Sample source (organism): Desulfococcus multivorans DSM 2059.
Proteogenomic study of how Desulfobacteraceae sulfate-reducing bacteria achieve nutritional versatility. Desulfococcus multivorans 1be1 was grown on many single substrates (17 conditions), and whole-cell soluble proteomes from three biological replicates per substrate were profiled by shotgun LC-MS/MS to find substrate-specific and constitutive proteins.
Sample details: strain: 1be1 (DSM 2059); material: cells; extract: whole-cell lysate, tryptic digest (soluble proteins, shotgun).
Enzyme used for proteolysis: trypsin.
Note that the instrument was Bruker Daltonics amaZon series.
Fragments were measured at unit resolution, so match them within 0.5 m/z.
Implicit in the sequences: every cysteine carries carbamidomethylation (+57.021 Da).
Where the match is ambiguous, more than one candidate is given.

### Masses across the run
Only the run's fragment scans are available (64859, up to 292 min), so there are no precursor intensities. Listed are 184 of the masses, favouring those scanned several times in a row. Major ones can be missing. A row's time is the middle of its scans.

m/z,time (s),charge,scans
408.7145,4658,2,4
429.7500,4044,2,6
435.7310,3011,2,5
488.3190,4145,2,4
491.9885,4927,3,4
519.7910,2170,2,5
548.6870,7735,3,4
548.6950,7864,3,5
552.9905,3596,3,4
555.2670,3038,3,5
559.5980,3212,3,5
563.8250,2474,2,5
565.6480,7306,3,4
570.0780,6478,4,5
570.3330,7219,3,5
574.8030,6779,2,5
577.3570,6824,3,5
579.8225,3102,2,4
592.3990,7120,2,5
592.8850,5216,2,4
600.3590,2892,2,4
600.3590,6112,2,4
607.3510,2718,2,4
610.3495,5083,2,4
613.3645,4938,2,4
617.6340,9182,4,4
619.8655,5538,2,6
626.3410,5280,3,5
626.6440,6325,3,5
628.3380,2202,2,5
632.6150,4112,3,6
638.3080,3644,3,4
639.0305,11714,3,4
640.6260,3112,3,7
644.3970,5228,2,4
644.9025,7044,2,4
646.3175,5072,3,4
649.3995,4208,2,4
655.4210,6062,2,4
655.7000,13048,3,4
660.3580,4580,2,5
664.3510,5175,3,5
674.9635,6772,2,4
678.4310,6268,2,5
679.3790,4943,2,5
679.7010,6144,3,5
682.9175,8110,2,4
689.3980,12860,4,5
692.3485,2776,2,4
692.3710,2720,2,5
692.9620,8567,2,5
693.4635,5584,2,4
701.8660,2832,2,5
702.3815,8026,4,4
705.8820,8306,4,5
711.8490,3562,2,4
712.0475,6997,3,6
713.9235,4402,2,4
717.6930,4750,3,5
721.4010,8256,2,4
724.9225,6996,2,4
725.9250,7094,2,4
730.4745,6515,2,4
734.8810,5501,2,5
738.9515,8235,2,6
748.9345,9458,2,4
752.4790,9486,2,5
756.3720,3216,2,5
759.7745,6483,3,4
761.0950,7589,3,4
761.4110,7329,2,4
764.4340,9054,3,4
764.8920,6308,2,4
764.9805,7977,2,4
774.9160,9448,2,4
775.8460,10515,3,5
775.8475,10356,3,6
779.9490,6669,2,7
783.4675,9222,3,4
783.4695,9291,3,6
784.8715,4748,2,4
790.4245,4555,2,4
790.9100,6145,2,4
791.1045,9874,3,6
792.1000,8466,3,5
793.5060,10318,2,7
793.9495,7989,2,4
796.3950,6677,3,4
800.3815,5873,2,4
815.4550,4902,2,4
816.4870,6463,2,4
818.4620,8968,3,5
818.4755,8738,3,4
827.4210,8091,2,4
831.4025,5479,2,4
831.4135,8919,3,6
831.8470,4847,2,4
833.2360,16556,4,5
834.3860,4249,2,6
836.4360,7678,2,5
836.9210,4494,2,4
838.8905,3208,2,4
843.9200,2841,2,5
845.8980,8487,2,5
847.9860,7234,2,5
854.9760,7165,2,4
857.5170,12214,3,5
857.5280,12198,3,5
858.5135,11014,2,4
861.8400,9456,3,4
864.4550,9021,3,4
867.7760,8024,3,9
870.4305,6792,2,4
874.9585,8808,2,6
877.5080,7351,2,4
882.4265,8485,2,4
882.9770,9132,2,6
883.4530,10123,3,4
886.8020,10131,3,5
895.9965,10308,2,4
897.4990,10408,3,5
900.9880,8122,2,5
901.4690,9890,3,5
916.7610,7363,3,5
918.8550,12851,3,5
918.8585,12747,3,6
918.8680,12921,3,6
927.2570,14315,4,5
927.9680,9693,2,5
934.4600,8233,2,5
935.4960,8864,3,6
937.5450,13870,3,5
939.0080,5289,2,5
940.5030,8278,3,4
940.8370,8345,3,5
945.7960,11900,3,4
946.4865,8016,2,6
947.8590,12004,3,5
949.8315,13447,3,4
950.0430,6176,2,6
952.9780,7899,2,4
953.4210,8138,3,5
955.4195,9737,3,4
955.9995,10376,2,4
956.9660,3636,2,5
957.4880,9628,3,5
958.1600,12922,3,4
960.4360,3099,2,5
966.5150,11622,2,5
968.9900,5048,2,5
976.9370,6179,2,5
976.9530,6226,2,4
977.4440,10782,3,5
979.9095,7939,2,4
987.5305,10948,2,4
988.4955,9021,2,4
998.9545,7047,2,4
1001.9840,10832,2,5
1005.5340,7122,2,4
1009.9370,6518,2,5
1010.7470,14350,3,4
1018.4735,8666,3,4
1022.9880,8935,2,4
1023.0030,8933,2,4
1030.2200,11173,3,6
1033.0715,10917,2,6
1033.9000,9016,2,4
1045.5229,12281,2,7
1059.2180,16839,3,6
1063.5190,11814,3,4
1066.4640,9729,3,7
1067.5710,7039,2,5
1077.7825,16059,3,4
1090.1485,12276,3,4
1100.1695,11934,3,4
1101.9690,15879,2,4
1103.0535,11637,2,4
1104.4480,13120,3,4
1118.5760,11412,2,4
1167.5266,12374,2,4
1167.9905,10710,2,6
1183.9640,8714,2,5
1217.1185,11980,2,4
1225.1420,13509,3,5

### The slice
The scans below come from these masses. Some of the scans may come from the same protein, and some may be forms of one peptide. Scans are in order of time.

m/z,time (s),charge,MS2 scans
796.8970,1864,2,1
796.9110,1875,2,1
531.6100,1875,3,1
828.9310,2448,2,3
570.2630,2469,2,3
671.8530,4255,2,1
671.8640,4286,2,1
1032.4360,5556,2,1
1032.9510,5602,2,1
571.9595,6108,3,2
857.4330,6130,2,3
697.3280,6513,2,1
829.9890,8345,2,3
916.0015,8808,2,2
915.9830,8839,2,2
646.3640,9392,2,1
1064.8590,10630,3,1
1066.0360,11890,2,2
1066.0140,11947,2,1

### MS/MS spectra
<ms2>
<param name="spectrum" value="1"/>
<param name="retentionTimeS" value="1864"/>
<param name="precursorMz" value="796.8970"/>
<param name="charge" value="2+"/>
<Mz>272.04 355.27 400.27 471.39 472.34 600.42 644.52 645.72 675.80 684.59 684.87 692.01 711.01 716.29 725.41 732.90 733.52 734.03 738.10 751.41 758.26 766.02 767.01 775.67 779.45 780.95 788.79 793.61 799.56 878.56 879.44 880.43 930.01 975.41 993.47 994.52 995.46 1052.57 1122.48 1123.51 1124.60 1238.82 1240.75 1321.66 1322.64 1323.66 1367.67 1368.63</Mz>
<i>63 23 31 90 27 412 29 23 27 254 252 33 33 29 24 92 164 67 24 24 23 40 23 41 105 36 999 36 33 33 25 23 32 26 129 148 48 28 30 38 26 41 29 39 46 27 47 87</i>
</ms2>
Fragment assignments:
400.27: y3 +KPR
471.39: y4 +A
600.42: y5 +E
1367.67: y12
684.59: y12^2
732.90: y13^2 +P
355.27: b3 +KPE
644.52: b6 +STT
993.47: b9 +AYD
1122.48: b10 +E
1321.66: b12 +AK
788.79: p-NH3^2
472.34: y4+i
Likeliest peptide: KPESTTAYDEAKPR
Match confidence: 99%
Other possibilities: none in contention

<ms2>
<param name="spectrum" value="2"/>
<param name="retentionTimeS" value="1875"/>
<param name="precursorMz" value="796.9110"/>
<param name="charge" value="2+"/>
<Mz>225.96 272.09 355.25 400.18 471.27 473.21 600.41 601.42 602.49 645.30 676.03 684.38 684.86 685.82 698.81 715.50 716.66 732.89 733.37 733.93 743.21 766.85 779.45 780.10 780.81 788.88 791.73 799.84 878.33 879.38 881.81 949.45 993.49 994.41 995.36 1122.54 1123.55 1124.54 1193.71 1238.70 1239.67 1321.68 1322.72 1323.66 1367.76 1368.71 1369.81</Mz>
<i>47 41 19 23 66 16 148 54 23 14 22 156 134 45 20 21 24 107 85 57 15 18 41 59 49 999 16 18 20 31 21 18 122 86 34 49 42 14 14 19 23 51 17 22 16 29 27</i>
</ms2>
The same precursor as scan 1 and at about the same time. Shared peaks include that scan's b9, b10, b12, y3, y4, y5, y12^2 and y13^2.
Fragment assignments:
272.09: y2 +PR
400.18: y3 +K
471.27: y4 +A
600.41: y5 +E
684.38: y12^2
732.89: y13^2 +P
355.25: b3 +KPE
993.49: b9
1122.54: b10 +E
1321.68: b12 +AK
788.88: p-NH3^2
601.42: y5+i
994.41: b9+i
1123.55: b10+i
1322.72: b12+i
Likeliest peptide: KPESTTAYDEAKPR
Match confidence: 99%
Other possibilities: none in contention

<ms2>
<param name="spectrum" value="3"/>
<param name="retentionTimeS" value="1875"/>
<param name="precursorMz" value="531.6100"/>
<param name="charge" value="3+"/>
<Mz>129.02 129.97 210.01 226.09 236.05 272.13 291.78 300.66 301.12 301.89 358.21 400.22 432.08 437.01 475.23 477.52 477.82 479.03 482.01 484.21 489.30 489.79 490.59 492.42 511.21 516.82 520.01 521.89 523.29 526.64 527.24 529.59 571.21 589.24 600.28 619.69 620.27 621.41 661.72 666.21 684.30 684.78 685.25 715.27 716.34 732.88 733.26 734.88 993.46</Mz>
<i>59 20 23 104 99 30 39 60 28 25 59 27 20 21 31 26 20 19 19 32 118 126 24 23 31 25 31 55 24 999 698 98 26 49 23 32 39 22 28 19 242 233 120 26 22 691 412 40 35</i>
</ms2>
The same neutral mass as scan 2, at another charge and at about the same time. The peaks in common include that scan's b9, y3, y5, y12^2 and y13^2.
Fragment assignments:
400.22: y3 +KPR
236.05: y4^2 +A
600.28: y5 +E
300.66: y5^2
475.23: y8^2 +AYD
684.30: y12^2
732.88: y13^2 +P
489.30: y13^3
226.09: b2 +KP
993.46: b9
Likeliest peptide: KPESTTAYDEAKPR
Match confidence: 99%
Other possibilities: none in contention

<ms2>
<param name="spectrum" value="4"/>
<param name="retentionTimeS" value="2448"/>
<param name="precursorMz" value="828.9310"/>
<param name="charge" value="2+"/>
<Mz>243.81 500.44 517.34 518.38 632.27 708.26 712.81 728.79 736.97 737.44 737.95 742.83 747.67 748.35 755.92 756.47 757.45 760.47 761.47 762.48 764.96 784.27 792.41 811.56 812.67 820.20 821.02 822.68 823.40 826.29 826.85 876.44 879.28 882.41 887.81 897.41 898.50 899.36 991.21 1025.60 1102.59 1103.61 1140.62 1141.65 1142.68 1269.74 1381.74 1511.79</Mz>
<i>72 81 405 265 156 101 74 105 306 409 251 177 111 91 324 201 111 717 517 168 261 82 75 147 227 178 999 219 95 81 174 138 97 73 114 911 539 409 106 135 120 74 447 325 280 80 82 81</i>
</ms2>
Fragment assignments:
517.34: y4
632.27: y5 +D
760.47: y6 +K
1102.59: y9 +NID
708.26: y12^2 +QGQ
736.97: y13^2 +G
897.41: b9
1025.60: b10 +K
1140.62: b11 +D
1381.74: b13 +QL
755.92: b14^2 +E
1269.74: y11-H2O
820.20: p-H2O^2
898.50: b9+i
1103.61: y9+i
1141.65: b11+i
Likeliest peptide: LAGQGQNIDKDQLEK
Match confidence: 99%
Other possibilities: none in contention

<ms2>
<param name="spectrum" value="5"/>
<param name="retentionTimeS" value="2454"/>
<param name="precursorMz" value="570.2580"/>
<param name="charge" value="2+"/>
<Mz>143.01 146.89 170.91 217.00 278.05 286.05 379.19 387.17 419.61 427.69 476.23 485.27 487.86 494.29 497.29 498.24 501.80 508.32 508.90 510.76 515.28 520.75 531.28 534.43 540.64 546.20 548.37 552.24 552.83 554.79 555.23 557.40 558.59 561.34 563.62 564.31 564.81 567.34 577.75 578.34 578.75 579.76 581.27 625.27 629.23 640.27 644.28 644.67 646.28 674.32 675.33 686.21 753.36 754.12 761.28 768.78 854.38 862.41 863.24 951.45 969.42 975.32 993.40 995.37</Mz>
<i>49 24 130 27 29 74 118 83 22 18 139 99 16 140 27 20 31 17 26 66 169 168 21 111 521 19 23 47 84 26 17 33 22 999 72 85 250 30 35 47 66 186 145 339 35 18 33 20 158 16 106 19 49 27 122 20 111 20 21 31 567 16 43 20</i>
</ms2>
Fragment assignments:
278.05: y2 +MK
379.19: y3 +T
494.29: y4 +D
625.27: y5 +M
753.36: y6 +Q
854.38: y7 +T
969.42: y8 +D
485.27: y8^2
286.05: b3 +AVD
387.17: b4 +T
515.28: b5 +Q
646.28: b6 +M
761.28: b7 +D
862.41: b8 +T
993.40: b9 +M
951.45: y8-H2O
497.29: b5-H2O
629.23: b6-NH3
476.23: y4-H2O or y8-H2O^2
561.34: p-H2O^2
Likeliest peptide: AVDTQMDTMK
Match confidence: 99%
Other possibilities: none in contention

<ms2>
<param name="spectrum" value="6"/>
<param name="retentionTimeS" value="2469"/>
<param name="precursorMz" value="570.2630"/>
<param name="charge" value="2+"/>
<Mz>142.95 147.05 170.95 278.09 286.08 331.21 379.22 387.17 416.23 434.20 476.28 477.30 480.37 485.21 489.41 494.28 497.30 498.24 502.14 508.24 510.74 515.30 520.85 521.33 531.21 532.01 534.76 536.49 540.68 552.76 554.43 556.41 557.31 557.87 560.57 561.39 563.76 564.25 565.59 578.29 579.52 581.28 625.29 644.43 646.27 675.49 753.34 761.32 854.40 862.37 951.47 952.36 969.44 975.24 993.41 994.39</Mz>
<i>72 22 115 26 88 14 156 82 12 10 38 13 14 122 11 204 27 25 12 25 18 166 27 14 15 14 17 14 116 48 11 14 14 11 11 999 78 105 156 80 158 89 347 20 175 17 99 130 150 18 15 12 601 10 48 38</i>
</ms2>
The same precursor as scan 5 and at about the same time. Recurring here: that scan's y2, y3, y4, y5, y6, y7, y8 and y8^2.
Fragment assignments:
147.05: y1 +K
278.09: y2 +M
379.22: y3 +T
494.28: y4 +D
625.29: y5 +M
753.34: y6 +Q
854.40: y7 +T
969.44: y8 +D
485.21: y8^2
170.95: b2 +AV
286.08: b3 +D
387.17: b4 +T
515.30: b5 +Q
646.27: b6 +M
761.32: b7 +D
862.37: b8 +T
993.41: b9 +M
476.28: y4-H2O
497.30: b5-H2O
561.39: p-H2O^2
994.39: b9+i
Likeliest peptide: AVDTQMDTMK
Match confidence: 99%
Other possibilities: none in contention

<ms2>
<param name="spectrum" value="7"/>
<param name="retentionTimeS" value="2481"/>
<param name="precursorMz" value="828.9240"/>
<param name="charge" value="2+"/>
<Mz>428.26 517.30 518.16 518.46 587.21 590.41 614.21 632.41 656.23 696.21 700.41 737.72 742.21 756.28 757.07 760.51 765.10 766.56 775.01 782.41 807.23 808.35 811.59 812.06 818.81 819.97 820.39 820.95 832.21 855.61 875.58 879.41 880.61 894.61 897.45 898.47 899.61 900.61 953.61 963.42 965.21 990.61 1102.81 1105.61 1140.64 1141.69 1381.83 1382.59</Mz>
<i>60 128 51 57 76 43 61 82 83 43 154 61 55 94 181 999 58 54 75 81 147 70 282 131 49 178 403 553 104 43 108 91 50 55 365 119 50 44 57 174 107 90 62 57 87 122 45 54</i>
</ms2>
Same precursor as scan 4. Recurring here: that scan's b9, b11, b13, b14^2, y4, y5, y6 and y9.
Fragment assignments:
517.30: y4
632.41: y5 +D
760.51: y6 +K
875.58: y7 +D
1102.81: y9 +NI
782.41: b8
897.45: b9 +D
1140.64: b11 +KD
1381.83: b13 +QL
756.28: b14^2 +E
879.41: b9-H2O
820.39: p-H2O^2
518.16: y4+i
898.47: b9+i
Likeliest peptide: LAGQGQNIDKDQLEK
Match confidence: 99%
Other possibilities: none in contention

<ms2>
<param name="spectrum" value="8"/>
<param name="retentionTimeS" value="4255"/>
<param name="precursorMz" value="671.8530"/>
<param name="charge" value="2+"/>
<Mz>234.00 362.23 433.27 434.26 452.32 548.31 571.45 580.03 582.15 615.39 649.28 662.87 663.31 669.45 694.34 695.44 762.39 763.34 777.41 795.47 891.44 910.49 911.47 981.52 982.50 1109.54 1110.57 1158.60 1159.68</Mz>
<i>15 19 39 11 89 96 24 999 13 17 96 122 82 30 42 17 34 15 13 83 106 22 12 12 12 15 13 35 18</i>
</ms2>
Fragment assignments:
362.23: y3 +QSK
433.27: y4 +A
548.31: y5 +D
649.28: y6 +T
762.39: y7 +I
891.44: y8 +E
1158.60: y11 +PGI
580.03: y11^2
452.32: b5
694.34: b7 +EI
795.47: b8 +T
910.49: b9 +D
981.52: b10 +A
1109.54: b11 +Q
777.41: b8-H2O
662.87: p-H2O^2
695.44: b7+i
763.34: y7+i
911.47: b9+i
1110.57: b11+i
1159.68: y11+i
Likeliest peptide: IAPGIEITDAQSK
Match confidence: 99%
Other possibilities: none in contention

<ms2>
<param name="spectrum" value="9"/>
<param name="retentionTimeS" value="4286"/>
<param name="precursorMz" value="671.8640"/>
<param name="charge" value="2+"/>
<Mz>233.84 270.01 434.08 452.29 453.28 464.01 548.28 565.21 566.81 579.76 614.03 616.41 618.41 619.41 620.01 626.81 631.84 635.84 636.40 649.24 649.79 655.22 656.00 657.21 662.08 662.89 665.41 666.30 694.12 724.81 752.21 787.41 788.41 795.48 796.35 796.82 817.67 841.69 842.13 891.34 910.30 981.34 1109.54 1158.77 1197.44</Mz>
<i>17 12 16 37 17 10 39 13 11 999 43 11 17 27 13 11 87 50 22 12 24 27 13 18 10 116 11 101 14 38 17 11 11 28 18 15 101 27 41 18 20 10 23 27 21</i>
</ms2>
The same precursor as scan 8. Shared peaks include scan 8's b5, b8, b11, y5, y11 and y11^2.
Fragment assignments:
548.28: y5
1158.77: y11
579.76: y11^2
452.29: b5
795.48: b8 +EIT
1109.54: b11 +DAQ
666.30: a7
662.89: p-H2O^2
796.35: b8+i
Likeliest peptide: IAPGIEITDAQSK
Match confidence: 99%
Other possibilities: none in contention

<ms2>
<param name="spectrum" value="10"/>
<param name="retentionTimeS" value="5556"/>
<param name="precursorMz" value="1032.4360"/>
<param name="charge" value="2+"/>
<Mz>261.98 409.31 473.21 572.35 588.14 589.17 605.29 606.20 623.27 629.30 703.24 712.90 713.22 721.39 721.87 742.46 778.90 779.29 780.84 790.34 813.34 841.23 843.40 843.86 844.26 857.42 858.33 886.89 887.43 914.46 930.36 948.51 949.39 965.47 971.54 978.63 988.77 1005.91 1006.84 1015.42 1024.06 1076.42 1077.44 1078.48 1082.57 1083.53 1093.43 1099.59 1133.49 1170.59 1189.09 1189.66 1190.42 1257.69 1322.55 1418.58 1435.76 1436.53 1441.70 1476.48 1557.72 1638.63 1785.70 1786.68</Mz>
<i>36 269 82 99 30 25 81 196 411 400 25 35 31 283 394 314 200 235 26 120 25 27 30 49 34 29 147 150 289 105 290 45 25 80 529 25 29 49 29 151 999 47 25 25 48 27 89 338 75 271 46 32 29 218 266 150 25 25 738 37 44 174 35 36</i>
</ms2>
Fragment assignments:
409.31: y3 +FSR
572.35: y4 +Y
629.30: y5 +G
742.46: y6 +L
857.42: y7 +D
914.46: y8 +G
971.54: y9 +G
1099.59: y10 +Q
1170.59: y11 +A
1257.69: y12 +S
1441.70: y14 +PS
721.39: y14^2
778.90: y15^2 +D
843.40: y16^2 +E
886.89: y17^2 +S
623.27: b5
965.47: b9
1093.43: b10 +Q
1322.55: b13 +GGD
1435.76: b14 +L
1082.57: y10-NH3
605.29: b5-H2O
606.20: b5-NH3
703.24: b6-NH3
790.34: b7-NH3
948.51: b9-NH3
1076.42: b10-NH3
1133.49: b11-NH3
1189.66: b12-H2O
1418.58: b14-NH3
1638.63: b16-NH3
1785.70: b17-NH3
949.39: b9-NH3+i
1077.44: b10-NH3+i
1083.53: y10-NH3+i
1786.68: b17-NH3+i
Likeliest peptide: QYSEDPSSAQGGDLGYFSR
Match confidence: 99%
Other possibilities: none in contention

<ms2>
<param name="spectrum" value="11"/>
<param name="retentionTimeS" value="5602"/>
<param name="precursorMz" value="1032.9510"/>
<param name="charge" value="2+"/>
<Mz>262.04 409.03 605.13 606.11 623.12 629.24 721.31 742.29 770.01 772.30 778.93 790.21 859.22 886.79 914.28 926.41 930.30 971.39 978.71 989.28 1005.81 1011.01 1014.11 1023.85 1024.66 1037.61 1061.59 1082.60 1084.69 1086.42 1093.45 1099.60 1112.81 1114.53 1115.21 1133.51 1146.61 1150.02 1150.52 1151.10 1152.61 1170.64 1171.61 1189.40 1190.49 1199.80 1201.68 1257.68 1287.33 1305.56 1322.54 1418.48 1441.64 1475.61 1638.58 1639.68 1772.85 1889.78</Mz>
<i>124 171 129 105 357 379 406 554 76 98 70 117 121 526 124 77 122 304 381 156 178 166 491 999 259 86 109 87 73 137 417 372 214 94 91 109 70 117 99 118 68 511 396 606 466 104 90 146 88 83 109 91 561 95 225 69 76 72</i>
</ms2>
Fragment assignments:
262.04: y2 +SR
409.03: y3 +F
629.24: y5 +GY
742.29: y6 +L
914.28: y8 +GD
971.39: y9 +G
1099.60: y10 +Q
1170.64: y11 +A
1257.68: y12 +S
1441.64: y14 +PS
721.31: y14^2
778.93: y15^2 +D
1772.85: y17 +SE
886.79: y17^2
623.12: b5
1093.45: b10
1150.52: b11 +G
1322.54: b13 +GD
1889.78: b18
1082.60: y10-NH3
1152.61: y11-H2O
770.01: y15-H2O^2
605.13: b5-H2O
790.21: b7-NH3
1133.51: b11-NH3
1189.40: b12-H2O
1305.56: b13-NH3
1418.48: b14-NH3
1475.61: b15-NH3
1638.58: b16-NH3
1171.61: y11+i
1190.49: b12-H2O+i
1639.68: b16-NH3+i
Likeliest peptide: QYSEDPSSAQGGDLGYFSR as its M+1 isotope
Match confidence: 99%
Other possibilities: none in contention

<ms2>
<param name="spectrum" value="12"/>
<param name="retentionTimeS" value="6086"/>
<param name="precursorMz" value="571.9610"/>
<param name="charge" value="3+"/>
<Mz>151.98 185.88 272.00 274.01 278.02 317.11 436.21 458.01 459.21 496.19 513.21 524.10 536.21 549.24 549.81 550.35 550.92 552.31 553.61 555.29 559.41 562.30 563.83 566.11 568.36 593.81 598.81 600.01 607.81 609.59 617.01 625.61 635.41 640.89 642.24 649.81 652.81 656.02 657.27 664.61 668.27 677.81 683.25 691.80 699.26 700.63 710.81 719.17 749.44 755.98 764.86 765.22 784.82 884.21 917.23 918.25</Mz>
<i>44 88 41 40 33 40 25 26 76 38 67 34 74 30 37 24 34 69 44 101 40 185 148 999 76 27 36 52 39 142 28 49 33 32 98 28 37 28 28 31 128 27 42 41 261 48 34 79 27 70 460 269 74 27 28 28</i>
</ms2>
Fragment assignments:
278.02: y2 +MK
496.19: y4 +FA
668.27: y6 +TA
649.81: y11^2
699.26: y12^2 +V
764.86: y13^2 +M
185.88: b2 +GQ
317.11: b3 +M
459.21: b8^2
609.59: b11^2 +ETA
566.11: p-H2O^3
Likeliest peptide: GQMVKPFEETAFAMK
Match confidence: 99%
Other possibilities: none in contention

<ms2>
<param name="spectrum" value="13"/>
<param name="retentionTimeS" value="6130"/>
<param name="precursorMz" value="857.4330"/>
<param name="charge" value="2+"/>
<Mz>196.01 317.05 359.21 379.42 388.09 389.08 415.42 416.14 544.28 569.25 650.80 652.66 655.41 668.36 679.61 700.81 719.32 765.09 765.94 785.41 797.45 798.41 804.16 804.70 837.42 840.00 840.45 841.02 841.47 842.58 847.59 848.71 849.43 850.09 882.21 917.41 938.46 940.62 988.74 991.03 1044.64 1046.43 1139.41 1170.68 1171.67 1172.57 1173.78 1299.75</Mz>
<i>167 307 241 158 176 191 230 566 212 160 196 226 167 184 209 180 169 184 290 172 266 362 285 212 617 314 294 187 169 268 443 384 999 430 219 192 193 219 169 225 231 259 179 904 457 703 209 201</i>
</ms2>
The same neutral mass as scan 12, at another charge. Shared peaks include scan 12's b3, y6 and y13^2.
Fragment assignments:
668.36: y6
797.45: y7 +E
1170.68: y10 +PFE
765.09: y13^2 +MVK
317.05: b3 +GQM
416.14: b4 +V
544.28: b5 +K
917.41: b8 +PFE
1046.43: b9 +E
388.09: a4
1171.67: y10+i
Likeliest peptide: GQMVKPFEETAFAMK
Match confidence: 99%
Other possibilities: none in contention

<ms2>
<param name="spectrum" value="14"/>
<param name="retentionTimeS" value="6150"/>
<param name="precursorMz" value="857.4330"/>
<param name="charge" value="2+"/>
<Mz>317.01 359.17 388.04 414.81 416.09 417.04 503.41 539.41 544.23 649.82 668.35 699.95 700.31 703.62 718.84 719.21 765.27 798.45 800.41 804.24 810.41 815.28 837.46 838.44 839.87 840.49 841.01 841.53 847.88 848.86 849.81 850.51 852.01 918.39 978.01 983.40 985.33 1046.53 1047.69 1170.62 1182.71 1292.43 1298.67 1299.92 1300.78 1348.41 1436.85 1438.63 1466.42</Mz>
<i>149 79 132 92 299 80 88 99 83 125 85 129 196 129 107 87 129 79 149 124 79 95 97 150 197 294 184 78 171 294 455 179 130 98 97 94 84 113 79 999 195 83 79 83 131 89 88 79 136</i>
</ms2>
The same precursor as scan 13 and at about the same time. Shared peaks include scan 13's b3, b4, b5, b9, y6 and y10.
Fragment assignments:
668.35: y6
1170.62: y10
1298.67: y11 +K
649.82: y11^2
317.01: b3 +GQM
416.09: b4 +V
544.23: b5 +K
1046.53: b9
1436.85: b13
718.84: b13^2
388.04: a4
417.04: b4+i
1047.69: b9+i
Likeliest peptide: GQMVKPFEETAFAMK
Match confidence: 90%
Other possibilities: none in contention

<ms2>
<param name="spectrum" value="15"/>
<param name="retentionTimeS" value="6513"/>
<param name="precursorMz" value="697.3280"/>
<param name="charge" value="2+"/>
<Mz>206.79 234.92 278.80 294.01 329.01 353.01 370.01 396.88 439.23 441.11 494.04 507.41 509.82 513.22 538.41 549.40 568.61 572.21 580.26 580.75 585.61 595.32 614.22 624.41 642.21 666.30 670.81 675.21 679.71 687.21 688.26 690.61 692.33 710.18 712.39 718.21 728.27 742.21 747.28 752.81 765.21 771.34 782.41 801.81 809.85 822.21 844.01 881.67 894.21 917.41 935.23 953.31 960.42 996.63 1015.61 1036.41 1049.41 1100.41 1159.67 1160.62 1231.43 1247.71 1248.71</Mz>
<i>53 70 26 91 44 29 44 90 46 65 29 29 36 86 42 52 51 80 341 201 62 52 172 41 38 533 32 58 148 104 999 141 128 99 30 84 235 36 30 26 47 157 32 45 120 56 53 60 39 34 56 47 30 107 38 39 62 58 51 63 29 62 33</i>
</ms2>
Fragment assignments:
294.01: y2 +FK
666.30: y5 +PQF
996.63: y8 +DTN
1159.67: y9 +Y
580.26: y9^2
234.92: b2 +SF
513.22: b4 +YD
614.22: b5 +T
728.27: b6 +N
953.31: b8 +PQ
1100.41: b9 +F
1247.71: b10 +F
710.18: b6-H2O
935.23: b8-H2O
370.01: a3
688.26: p-H2O^2
1248.71: b10+i
Likeliest peptide: SFYDTNPQFFK
Match confidence: 99%
Other possibilities: none in contention

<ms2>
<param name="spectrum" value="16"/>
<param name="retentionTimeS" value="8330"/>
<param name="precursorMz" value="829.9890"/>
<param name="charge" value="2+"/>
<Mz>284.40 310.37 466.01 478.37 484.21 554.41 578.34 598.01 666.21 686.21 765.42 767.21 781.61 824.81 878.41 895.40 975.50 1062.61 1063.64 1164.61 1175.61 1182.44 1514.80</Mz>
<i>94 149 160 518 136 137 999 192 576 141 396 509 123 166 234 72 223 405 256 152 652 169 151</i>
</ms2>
Fragment assignments:
310.37: y2 +YK
478.37: y4 +PA
765.42: y7 +EGT
878.41: y8 +I
975.50: y9 +P
1062.61: y10 +S
1175.61: y11 +I
284.40: b3 +GLL
484.21: b5 +TV
781.61: b8 +ISP
1063.64: y10+i
Likeliest peptide: GLLTVISPIEGTPAYK
Match confidence: 99%
Other possibilities: none in contention

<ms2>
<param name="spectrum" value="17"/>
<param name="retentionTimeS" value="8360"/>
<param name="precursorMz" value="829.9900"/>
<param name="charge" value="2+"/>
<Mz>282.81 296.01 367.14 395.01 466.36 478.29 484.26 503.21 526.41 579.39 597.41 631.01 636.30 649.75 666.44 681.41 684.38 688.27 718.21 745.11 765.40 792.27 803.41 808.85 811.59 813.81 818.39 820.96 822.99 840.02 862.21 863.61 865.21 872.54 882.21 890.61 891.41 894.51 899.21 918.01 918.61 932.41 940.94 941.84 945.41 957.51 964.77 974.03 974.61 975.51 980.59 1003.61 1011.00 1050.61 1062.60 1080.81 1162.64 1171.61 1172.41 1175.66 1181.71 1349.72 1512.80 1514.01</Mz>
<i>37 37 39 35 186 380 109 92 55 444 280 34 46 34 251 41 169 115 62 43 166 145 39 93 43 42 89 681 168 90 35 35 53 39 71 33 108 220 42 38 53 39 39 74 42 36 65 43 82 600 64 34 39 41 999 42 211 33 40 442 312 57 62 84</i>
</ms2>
Same precursor as scan 16. The peaks in common include scan 16's b5, y4, y7, y9, y10 and y11.
Fragment assignments:
478.29: y4
636.30: y6 +GT
765.40: y7 +E
975.51: y9 +PI
1062.60: y10 +S
1175.66: y11 +I
688.27: y13^2 +TV
745.11: y14^2 +L
484.26: b5
597.41: b6 +I
684.38: b7 +S
894.51: b9 +PI
1181.71: b12 +EGT
1349.72: b14 +PA
1512.80: b15 +Y
957.51: y9-H2O
367.14: b4-H2O
466.36: b5-H2O
666.44: b7-H2O
579.39: y5 or b6-H2O
820.96: p-H2O^2
Likeliest peptide: GLLTVISPIEGTPAYK
Match confidence: 99%
Other possibilities: none in contention

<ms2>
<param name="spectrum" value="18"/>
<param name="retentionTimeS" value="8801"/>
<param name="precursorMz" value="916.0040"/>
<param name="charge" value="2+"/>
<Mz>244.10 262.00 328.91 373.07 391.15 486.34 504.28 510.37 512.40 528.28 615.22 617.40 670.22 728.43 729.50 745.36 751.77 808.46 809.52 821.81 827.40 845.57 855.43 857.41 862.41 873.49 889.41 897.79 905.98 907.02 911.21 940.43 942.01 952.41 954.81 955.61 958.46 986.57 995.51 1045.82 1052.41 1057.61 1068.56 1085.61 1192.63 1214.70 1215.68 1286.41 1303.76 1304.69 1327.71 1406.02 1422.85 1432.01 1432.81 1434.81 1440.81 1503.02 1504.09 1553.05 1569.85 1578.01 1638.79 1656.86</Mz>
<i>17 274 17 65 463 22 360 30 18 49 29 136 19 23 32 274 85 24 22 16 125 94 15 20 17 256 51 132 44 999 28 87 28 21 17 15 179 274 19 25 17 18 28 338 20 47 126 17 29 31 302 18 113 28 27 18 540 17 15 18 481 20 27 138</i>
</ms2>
Fragment assignments:
262.00: y2 +SR
391.15: y3 +E
504.28: y4 +I
617.40: y5 +L
745.36: y6 +Q
873.49: y7 +Q
986.57: y8 +I
1085.61: y9 +V
1303.76: y11 +SM
751.77: y13^2 +AQ
808.46: y14^2 +I
528.28: b5
615.22: b6 +S
845.57: b8 +MV
958.46: b9 +I
1214.70: b11 +QQ
1327.71: b12 +L
1440.81: b13 +I
1569.85: b14 +E
1656.86: b15 +S
373.07: y3-H2O
486.34: y4-H2O
510.37: b5-H2O
729.50: b7-NH3
827.40: b8-H2O
940.43: b9-H2O
1422.85: b13-H2O
1638.79: b15-H2O
907.02: p-H2O^2
Likeliest peptide: TNIAQSMVIQQLIESR
Match confidence: 99%
Other possibilities: none in contention

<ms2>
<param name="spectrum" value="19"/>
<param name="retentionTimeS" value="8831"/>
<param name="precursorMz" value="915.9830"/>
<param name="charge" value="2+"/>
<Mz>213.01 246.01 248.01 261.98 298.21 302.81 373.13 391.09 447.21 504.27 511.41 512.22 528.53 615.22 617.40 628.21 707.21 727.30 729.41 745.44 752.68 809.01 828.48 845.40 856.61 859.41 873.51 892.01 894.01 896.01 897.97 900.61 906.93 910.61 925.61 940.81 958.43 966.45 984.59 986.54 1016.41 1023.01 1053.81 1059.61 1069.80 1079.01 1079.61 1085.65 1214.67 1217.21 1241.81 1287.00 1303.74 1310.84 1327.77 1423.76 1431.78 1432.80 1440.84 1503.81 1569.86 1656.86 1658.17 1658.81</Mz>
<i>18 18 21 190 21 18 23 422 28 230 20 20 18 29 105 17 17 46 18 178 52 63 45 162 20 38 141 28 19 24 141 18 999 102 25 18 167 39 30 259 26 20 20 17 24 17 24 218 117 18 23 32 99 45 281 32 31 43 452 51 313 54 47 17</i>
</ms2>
The same precursor as scan 18. Shared peaks include scan 18's y3, y4, y5, y6, y7, y8, y9 and y11.
Fragment assignments:
261.98: y2 +SR
391.09: y3 +E
504.27: y4 +I
617.40: y5 +L
745.44: y6 +Q
873.51: y7 +Q
986.54: y8 +I
1085.65: y9 +V
1303.74: y11 +SM
1431.78: y12 +Q
615.22: b6
845.40: b8 +MV
958.43: b9 +I
1214.67: b11 +QQ
1327.77: b12 +L
1440.84: b13 +I
1569.86: b14 +E
1656.86: b15 +S
373.13: y3-H2O
729.41: b7-NH3
828.48: b8-NH3
1310.84: b12-NH3
1423.76: b13-NH3
906.93: p-H2O^2
Likeliest peptide: TNIAQSMVIQQLIESR
Match confidence: 99%
Other possibilities: none in contention

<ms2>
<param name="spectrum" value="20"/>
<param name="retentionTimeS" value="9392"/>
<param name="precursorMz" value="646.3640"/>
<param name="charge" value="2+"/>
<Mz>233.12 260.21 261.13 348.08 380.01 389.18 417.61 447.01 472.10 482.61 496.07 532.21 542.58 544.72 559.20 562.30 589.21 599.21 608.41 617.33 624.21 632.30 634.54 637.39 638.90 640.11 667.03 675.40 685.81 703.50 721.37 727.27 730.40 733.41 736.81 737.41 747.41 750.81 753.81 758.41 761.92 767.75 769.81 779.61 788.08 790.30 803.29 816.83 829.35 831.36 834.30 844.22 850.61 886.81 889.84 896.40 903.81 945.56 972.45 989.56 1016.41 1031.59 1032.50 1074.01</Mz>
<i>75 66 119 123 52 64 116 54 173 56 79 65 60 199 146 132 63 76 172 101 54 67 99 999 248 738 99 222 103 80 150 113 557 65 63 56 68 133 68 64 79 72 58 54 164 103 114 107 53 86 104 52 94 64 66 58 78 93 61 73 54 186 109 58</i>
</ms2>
Fragment assignments:
389.18: y3 +IEK
617.33: y5 +DL
730.40: y6 +I
1031.59: y9 +SDV
261.13: b2 +IF
348.08: b3 +S
562.30: b5 +DV
675.40: b6 +I
790.30: b7 +D
1016.41: b9 +LI
233.12: a2
637.39: p-H2O^2
1032.50: y9+i
Likeliest peptide: IFSDVIDLIEK
Match confidence: 99%
Other possibilities: none in contention

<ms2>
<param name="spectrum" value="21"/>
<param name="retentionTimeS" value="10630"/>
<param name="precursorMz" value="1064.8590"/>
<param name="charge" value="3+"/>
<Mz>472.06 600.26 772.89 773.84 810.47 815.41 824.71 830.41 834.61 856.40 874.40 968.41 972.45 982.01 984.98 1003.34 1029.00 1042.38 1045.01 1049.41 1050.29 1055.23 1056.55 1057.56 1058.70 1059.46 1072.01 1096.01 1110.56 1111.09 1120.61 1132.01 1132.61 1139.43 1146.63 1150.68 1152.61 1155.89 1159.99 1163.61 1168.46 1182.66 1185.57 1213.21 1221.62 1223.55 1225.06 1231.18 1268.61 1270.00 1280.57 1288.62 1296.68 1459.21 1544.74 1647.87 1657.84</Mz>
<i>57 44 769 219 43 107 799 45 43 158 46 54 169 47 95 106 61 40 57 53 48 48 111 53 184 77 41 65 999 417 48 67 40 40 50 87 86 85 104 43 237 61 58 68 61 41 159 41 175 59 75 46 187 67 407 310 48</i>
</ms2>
Fragment assignments:
874.40: y7
1221.62: y10 +AFE
1544.74: y13 +PPE
772.89: y13^2
1657.84: y14 +L
1110.56: y19^2
1168.46: y20^2 +D
1225.06: y21^2 +L
1268.61: y22^2 +S
1296.68: y23^2 +G
600.26: b6
972.45: b10
1647.87: b16
824.71: b16^2
1159.99: b22^2
1280.57: b24^2 +EL
1459.21: b27^2 +QID
856.40: y7-H2O
1132.61: y9-H2O
815.41: b16-H2O^2
984.98: y17-NH3^2 or y17-H2O^2
1003.34: y27^3 or y8
1150.68: y9 or b22-H2O^2
1058.70: p-H2O^3
Likeliest peptide: AIQGMVGSLDPHSQLLPPEAFEELQIDTR as its M+1 isotope
Match confidence: 65%
Other possibilities: AIQGMVGSLDPHSQ(deam)LLPPEAFEELQIDTR, 20%

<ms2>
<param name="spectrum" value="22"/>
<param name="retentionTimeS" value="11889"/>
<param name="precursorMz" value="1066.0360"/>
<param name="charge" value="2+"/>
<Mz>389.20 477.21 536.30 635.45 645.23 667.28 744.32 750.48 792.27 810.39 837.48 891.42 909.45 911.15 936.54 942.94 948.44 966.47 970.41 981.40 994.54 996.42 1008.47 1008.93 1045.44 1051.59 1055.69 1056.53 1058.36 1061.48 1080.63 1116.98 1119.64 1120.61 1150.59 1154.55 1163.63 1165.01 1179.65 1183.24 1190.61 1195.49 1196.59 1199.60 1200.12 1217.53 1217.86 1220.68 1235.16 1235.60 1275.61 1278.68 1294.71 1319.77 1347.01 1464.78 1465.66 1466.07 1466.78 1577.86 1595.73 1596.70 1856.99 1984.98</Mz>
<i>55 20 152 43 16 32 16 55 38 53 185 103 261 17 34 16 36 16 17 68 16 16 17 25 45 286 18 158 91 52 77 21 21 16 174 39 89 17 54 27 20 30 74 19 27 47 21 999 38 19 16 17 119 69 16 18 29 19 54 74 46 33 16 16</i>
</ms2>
Fragment assignments:
389.20: y3 +LEK
635.45: y5 +VF
750.48: y6 +D
837.48: y7 +S
936.54: y8 +V
1051.59: y9 +D
1150.59: y10 +V
667.28: b7
981.40: b10 +NEA
1080.63: b11 +V
1195.49: b12 +D
1294.71: b13 +V
1595.73: b16 +SDV
1984.98: b19 +FLE
536.30: y4 or b6-H2O
1056.53: p-H2O^2
1596.70: b16+i
Likeliest peptide: DNPGGLLNEAVDVSDVFLEK
Match confidence: 99%
Other possibilities: none in contention

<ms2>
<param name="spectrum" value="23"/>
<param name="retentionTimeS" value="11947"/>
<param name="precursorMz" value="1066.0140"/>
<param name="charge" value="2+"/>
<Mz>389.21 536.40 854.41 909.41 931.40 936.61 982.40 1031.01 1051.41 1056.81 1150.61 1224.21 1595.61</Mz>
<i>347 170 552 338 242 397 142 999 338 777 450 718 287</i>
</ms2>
The same precursor as scan 22. The peaks in common include scan 22's b16, y3, y8, y9 and y10.
Fragment assignments:
389.21: y3 +LEK
536.40: y4 +F
936.61: y8
1051.41: y9 +D
1150.61: y10 +V
1595.61: b16
1056.81: p-H2O^2
Likeliest peptide: DNPGGLLNEAVDVSDVFLEK
Match confidence: 90%
Other possibilities: none in contention

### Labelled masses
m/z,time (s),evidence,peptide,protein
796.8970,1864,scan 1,KPESTTAYDEAKPR,PpiC-type peptidyl-prolyl cis-trans isomerase (S7TWG7)
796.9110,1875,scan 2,KPESTTAYDEAKPR,PpiC-type peptidyl-prolyl cis-trans isomerase (S7TWG7)
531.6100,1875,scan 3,KPESTTAYDEAKPR,PpiC-type peptidyl-prolyl cis-trans isomerase (S7TWG7)
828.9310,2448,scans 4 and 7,LAGQGQNIDKDQLEK,PpiC-type peptidyl-prolyl cis-trans isomerase (S7TWG7)
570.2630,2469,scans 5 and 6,AVDTQMDTMK,PpiC-type peptidyl-prolyl cis-trans isomerase (S7TWG7)
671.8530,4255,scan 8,IAPGIEITDAQSK,PpiC-type peptidyl-prolyl cis-trans isomerase (S7TWG7)
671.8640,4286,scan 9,IAPGIEITDAQSK,PpiC-type peptidyl-prolyl cis-trans isomerase (S7TWG7)
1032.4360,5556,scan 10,QYSEDPSSAQGGDLGYFSR,PpiC-type peptidyl-prolyl cis-trans isomerase (S7TWG7)
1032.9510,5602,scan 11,QYSEDPSSAQGGDLGYFSR as its M+1 isotope,PpiC-type peptidyl-prolyl cis-trans isomerase (S7TWG7)
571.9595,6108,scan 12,GQMVKPFEETAFAMK,PpiC-type peptidyl-prolyl cis-trans isomerase (S7TWG7)
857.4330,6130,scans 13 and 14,GQMVKPFEETAFAMK,PpiC-type peptidyl-prolyl cis-trans isomerase (S7TWG7)
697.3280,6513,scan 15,SFYDTNPQFFK,PpiC-type peptidyl-prolyl cis-trans isomerase (S7TWG7)
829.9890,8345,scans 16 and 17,GLLTVISPIEGTPAYK,Carboxyl-terminal protease (S7V5R4)
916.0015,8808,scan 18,TNIAQSMVIQQLIESR,PpiC-type peptidyl-prolyl cis-trans isomerase (S7TWG7)
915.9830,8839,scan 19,TNIAQSMVIQQLIESR,PpiC-type peptidyl-prolyl cis-trans isomerase (S7TWG7)
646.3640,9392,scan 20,IFSDVIDLIEK,Carboxyl-terminal protease (S7V5R4)
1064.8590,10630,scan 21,AIQGMVGSLDPHSQLLPPEAFEELQIDTR as its M+1 isotope (uncertain),Carboxyl-terminal protease (S7V5R4)
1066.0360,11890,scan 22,DNPGGLLNEAVDVSDVFLEK,Carboxyl-terminal protease (S7V5R4)
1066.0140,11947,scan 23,DNPGGLLNEAVDVSDVFLEK,Carboxyl-terminal protease (S7V5R4)

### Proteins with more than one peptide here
- Scans 1, 2, 3, 4, 5, 6, 7, 8, 9, 10, 11, 12, 13, 14, 15, 18 and 19: 8 peptides of PpiC-type peptidyl-prolyl cis-trans isomerase (dsmv_2225, S7TWG7). These scans cover residues 72-86, 116-125, 150-189, 238-271 and 294-307 of its 338 residues.
- Scans 16, 17, 20, 21, 22 and 23: 4 peptides of Carboxyl-terminal protease (dsmv_1731, S7V5R4). These scans cover residues 44-54, 69-97, 112-127 and 239-258 of its 455 residues.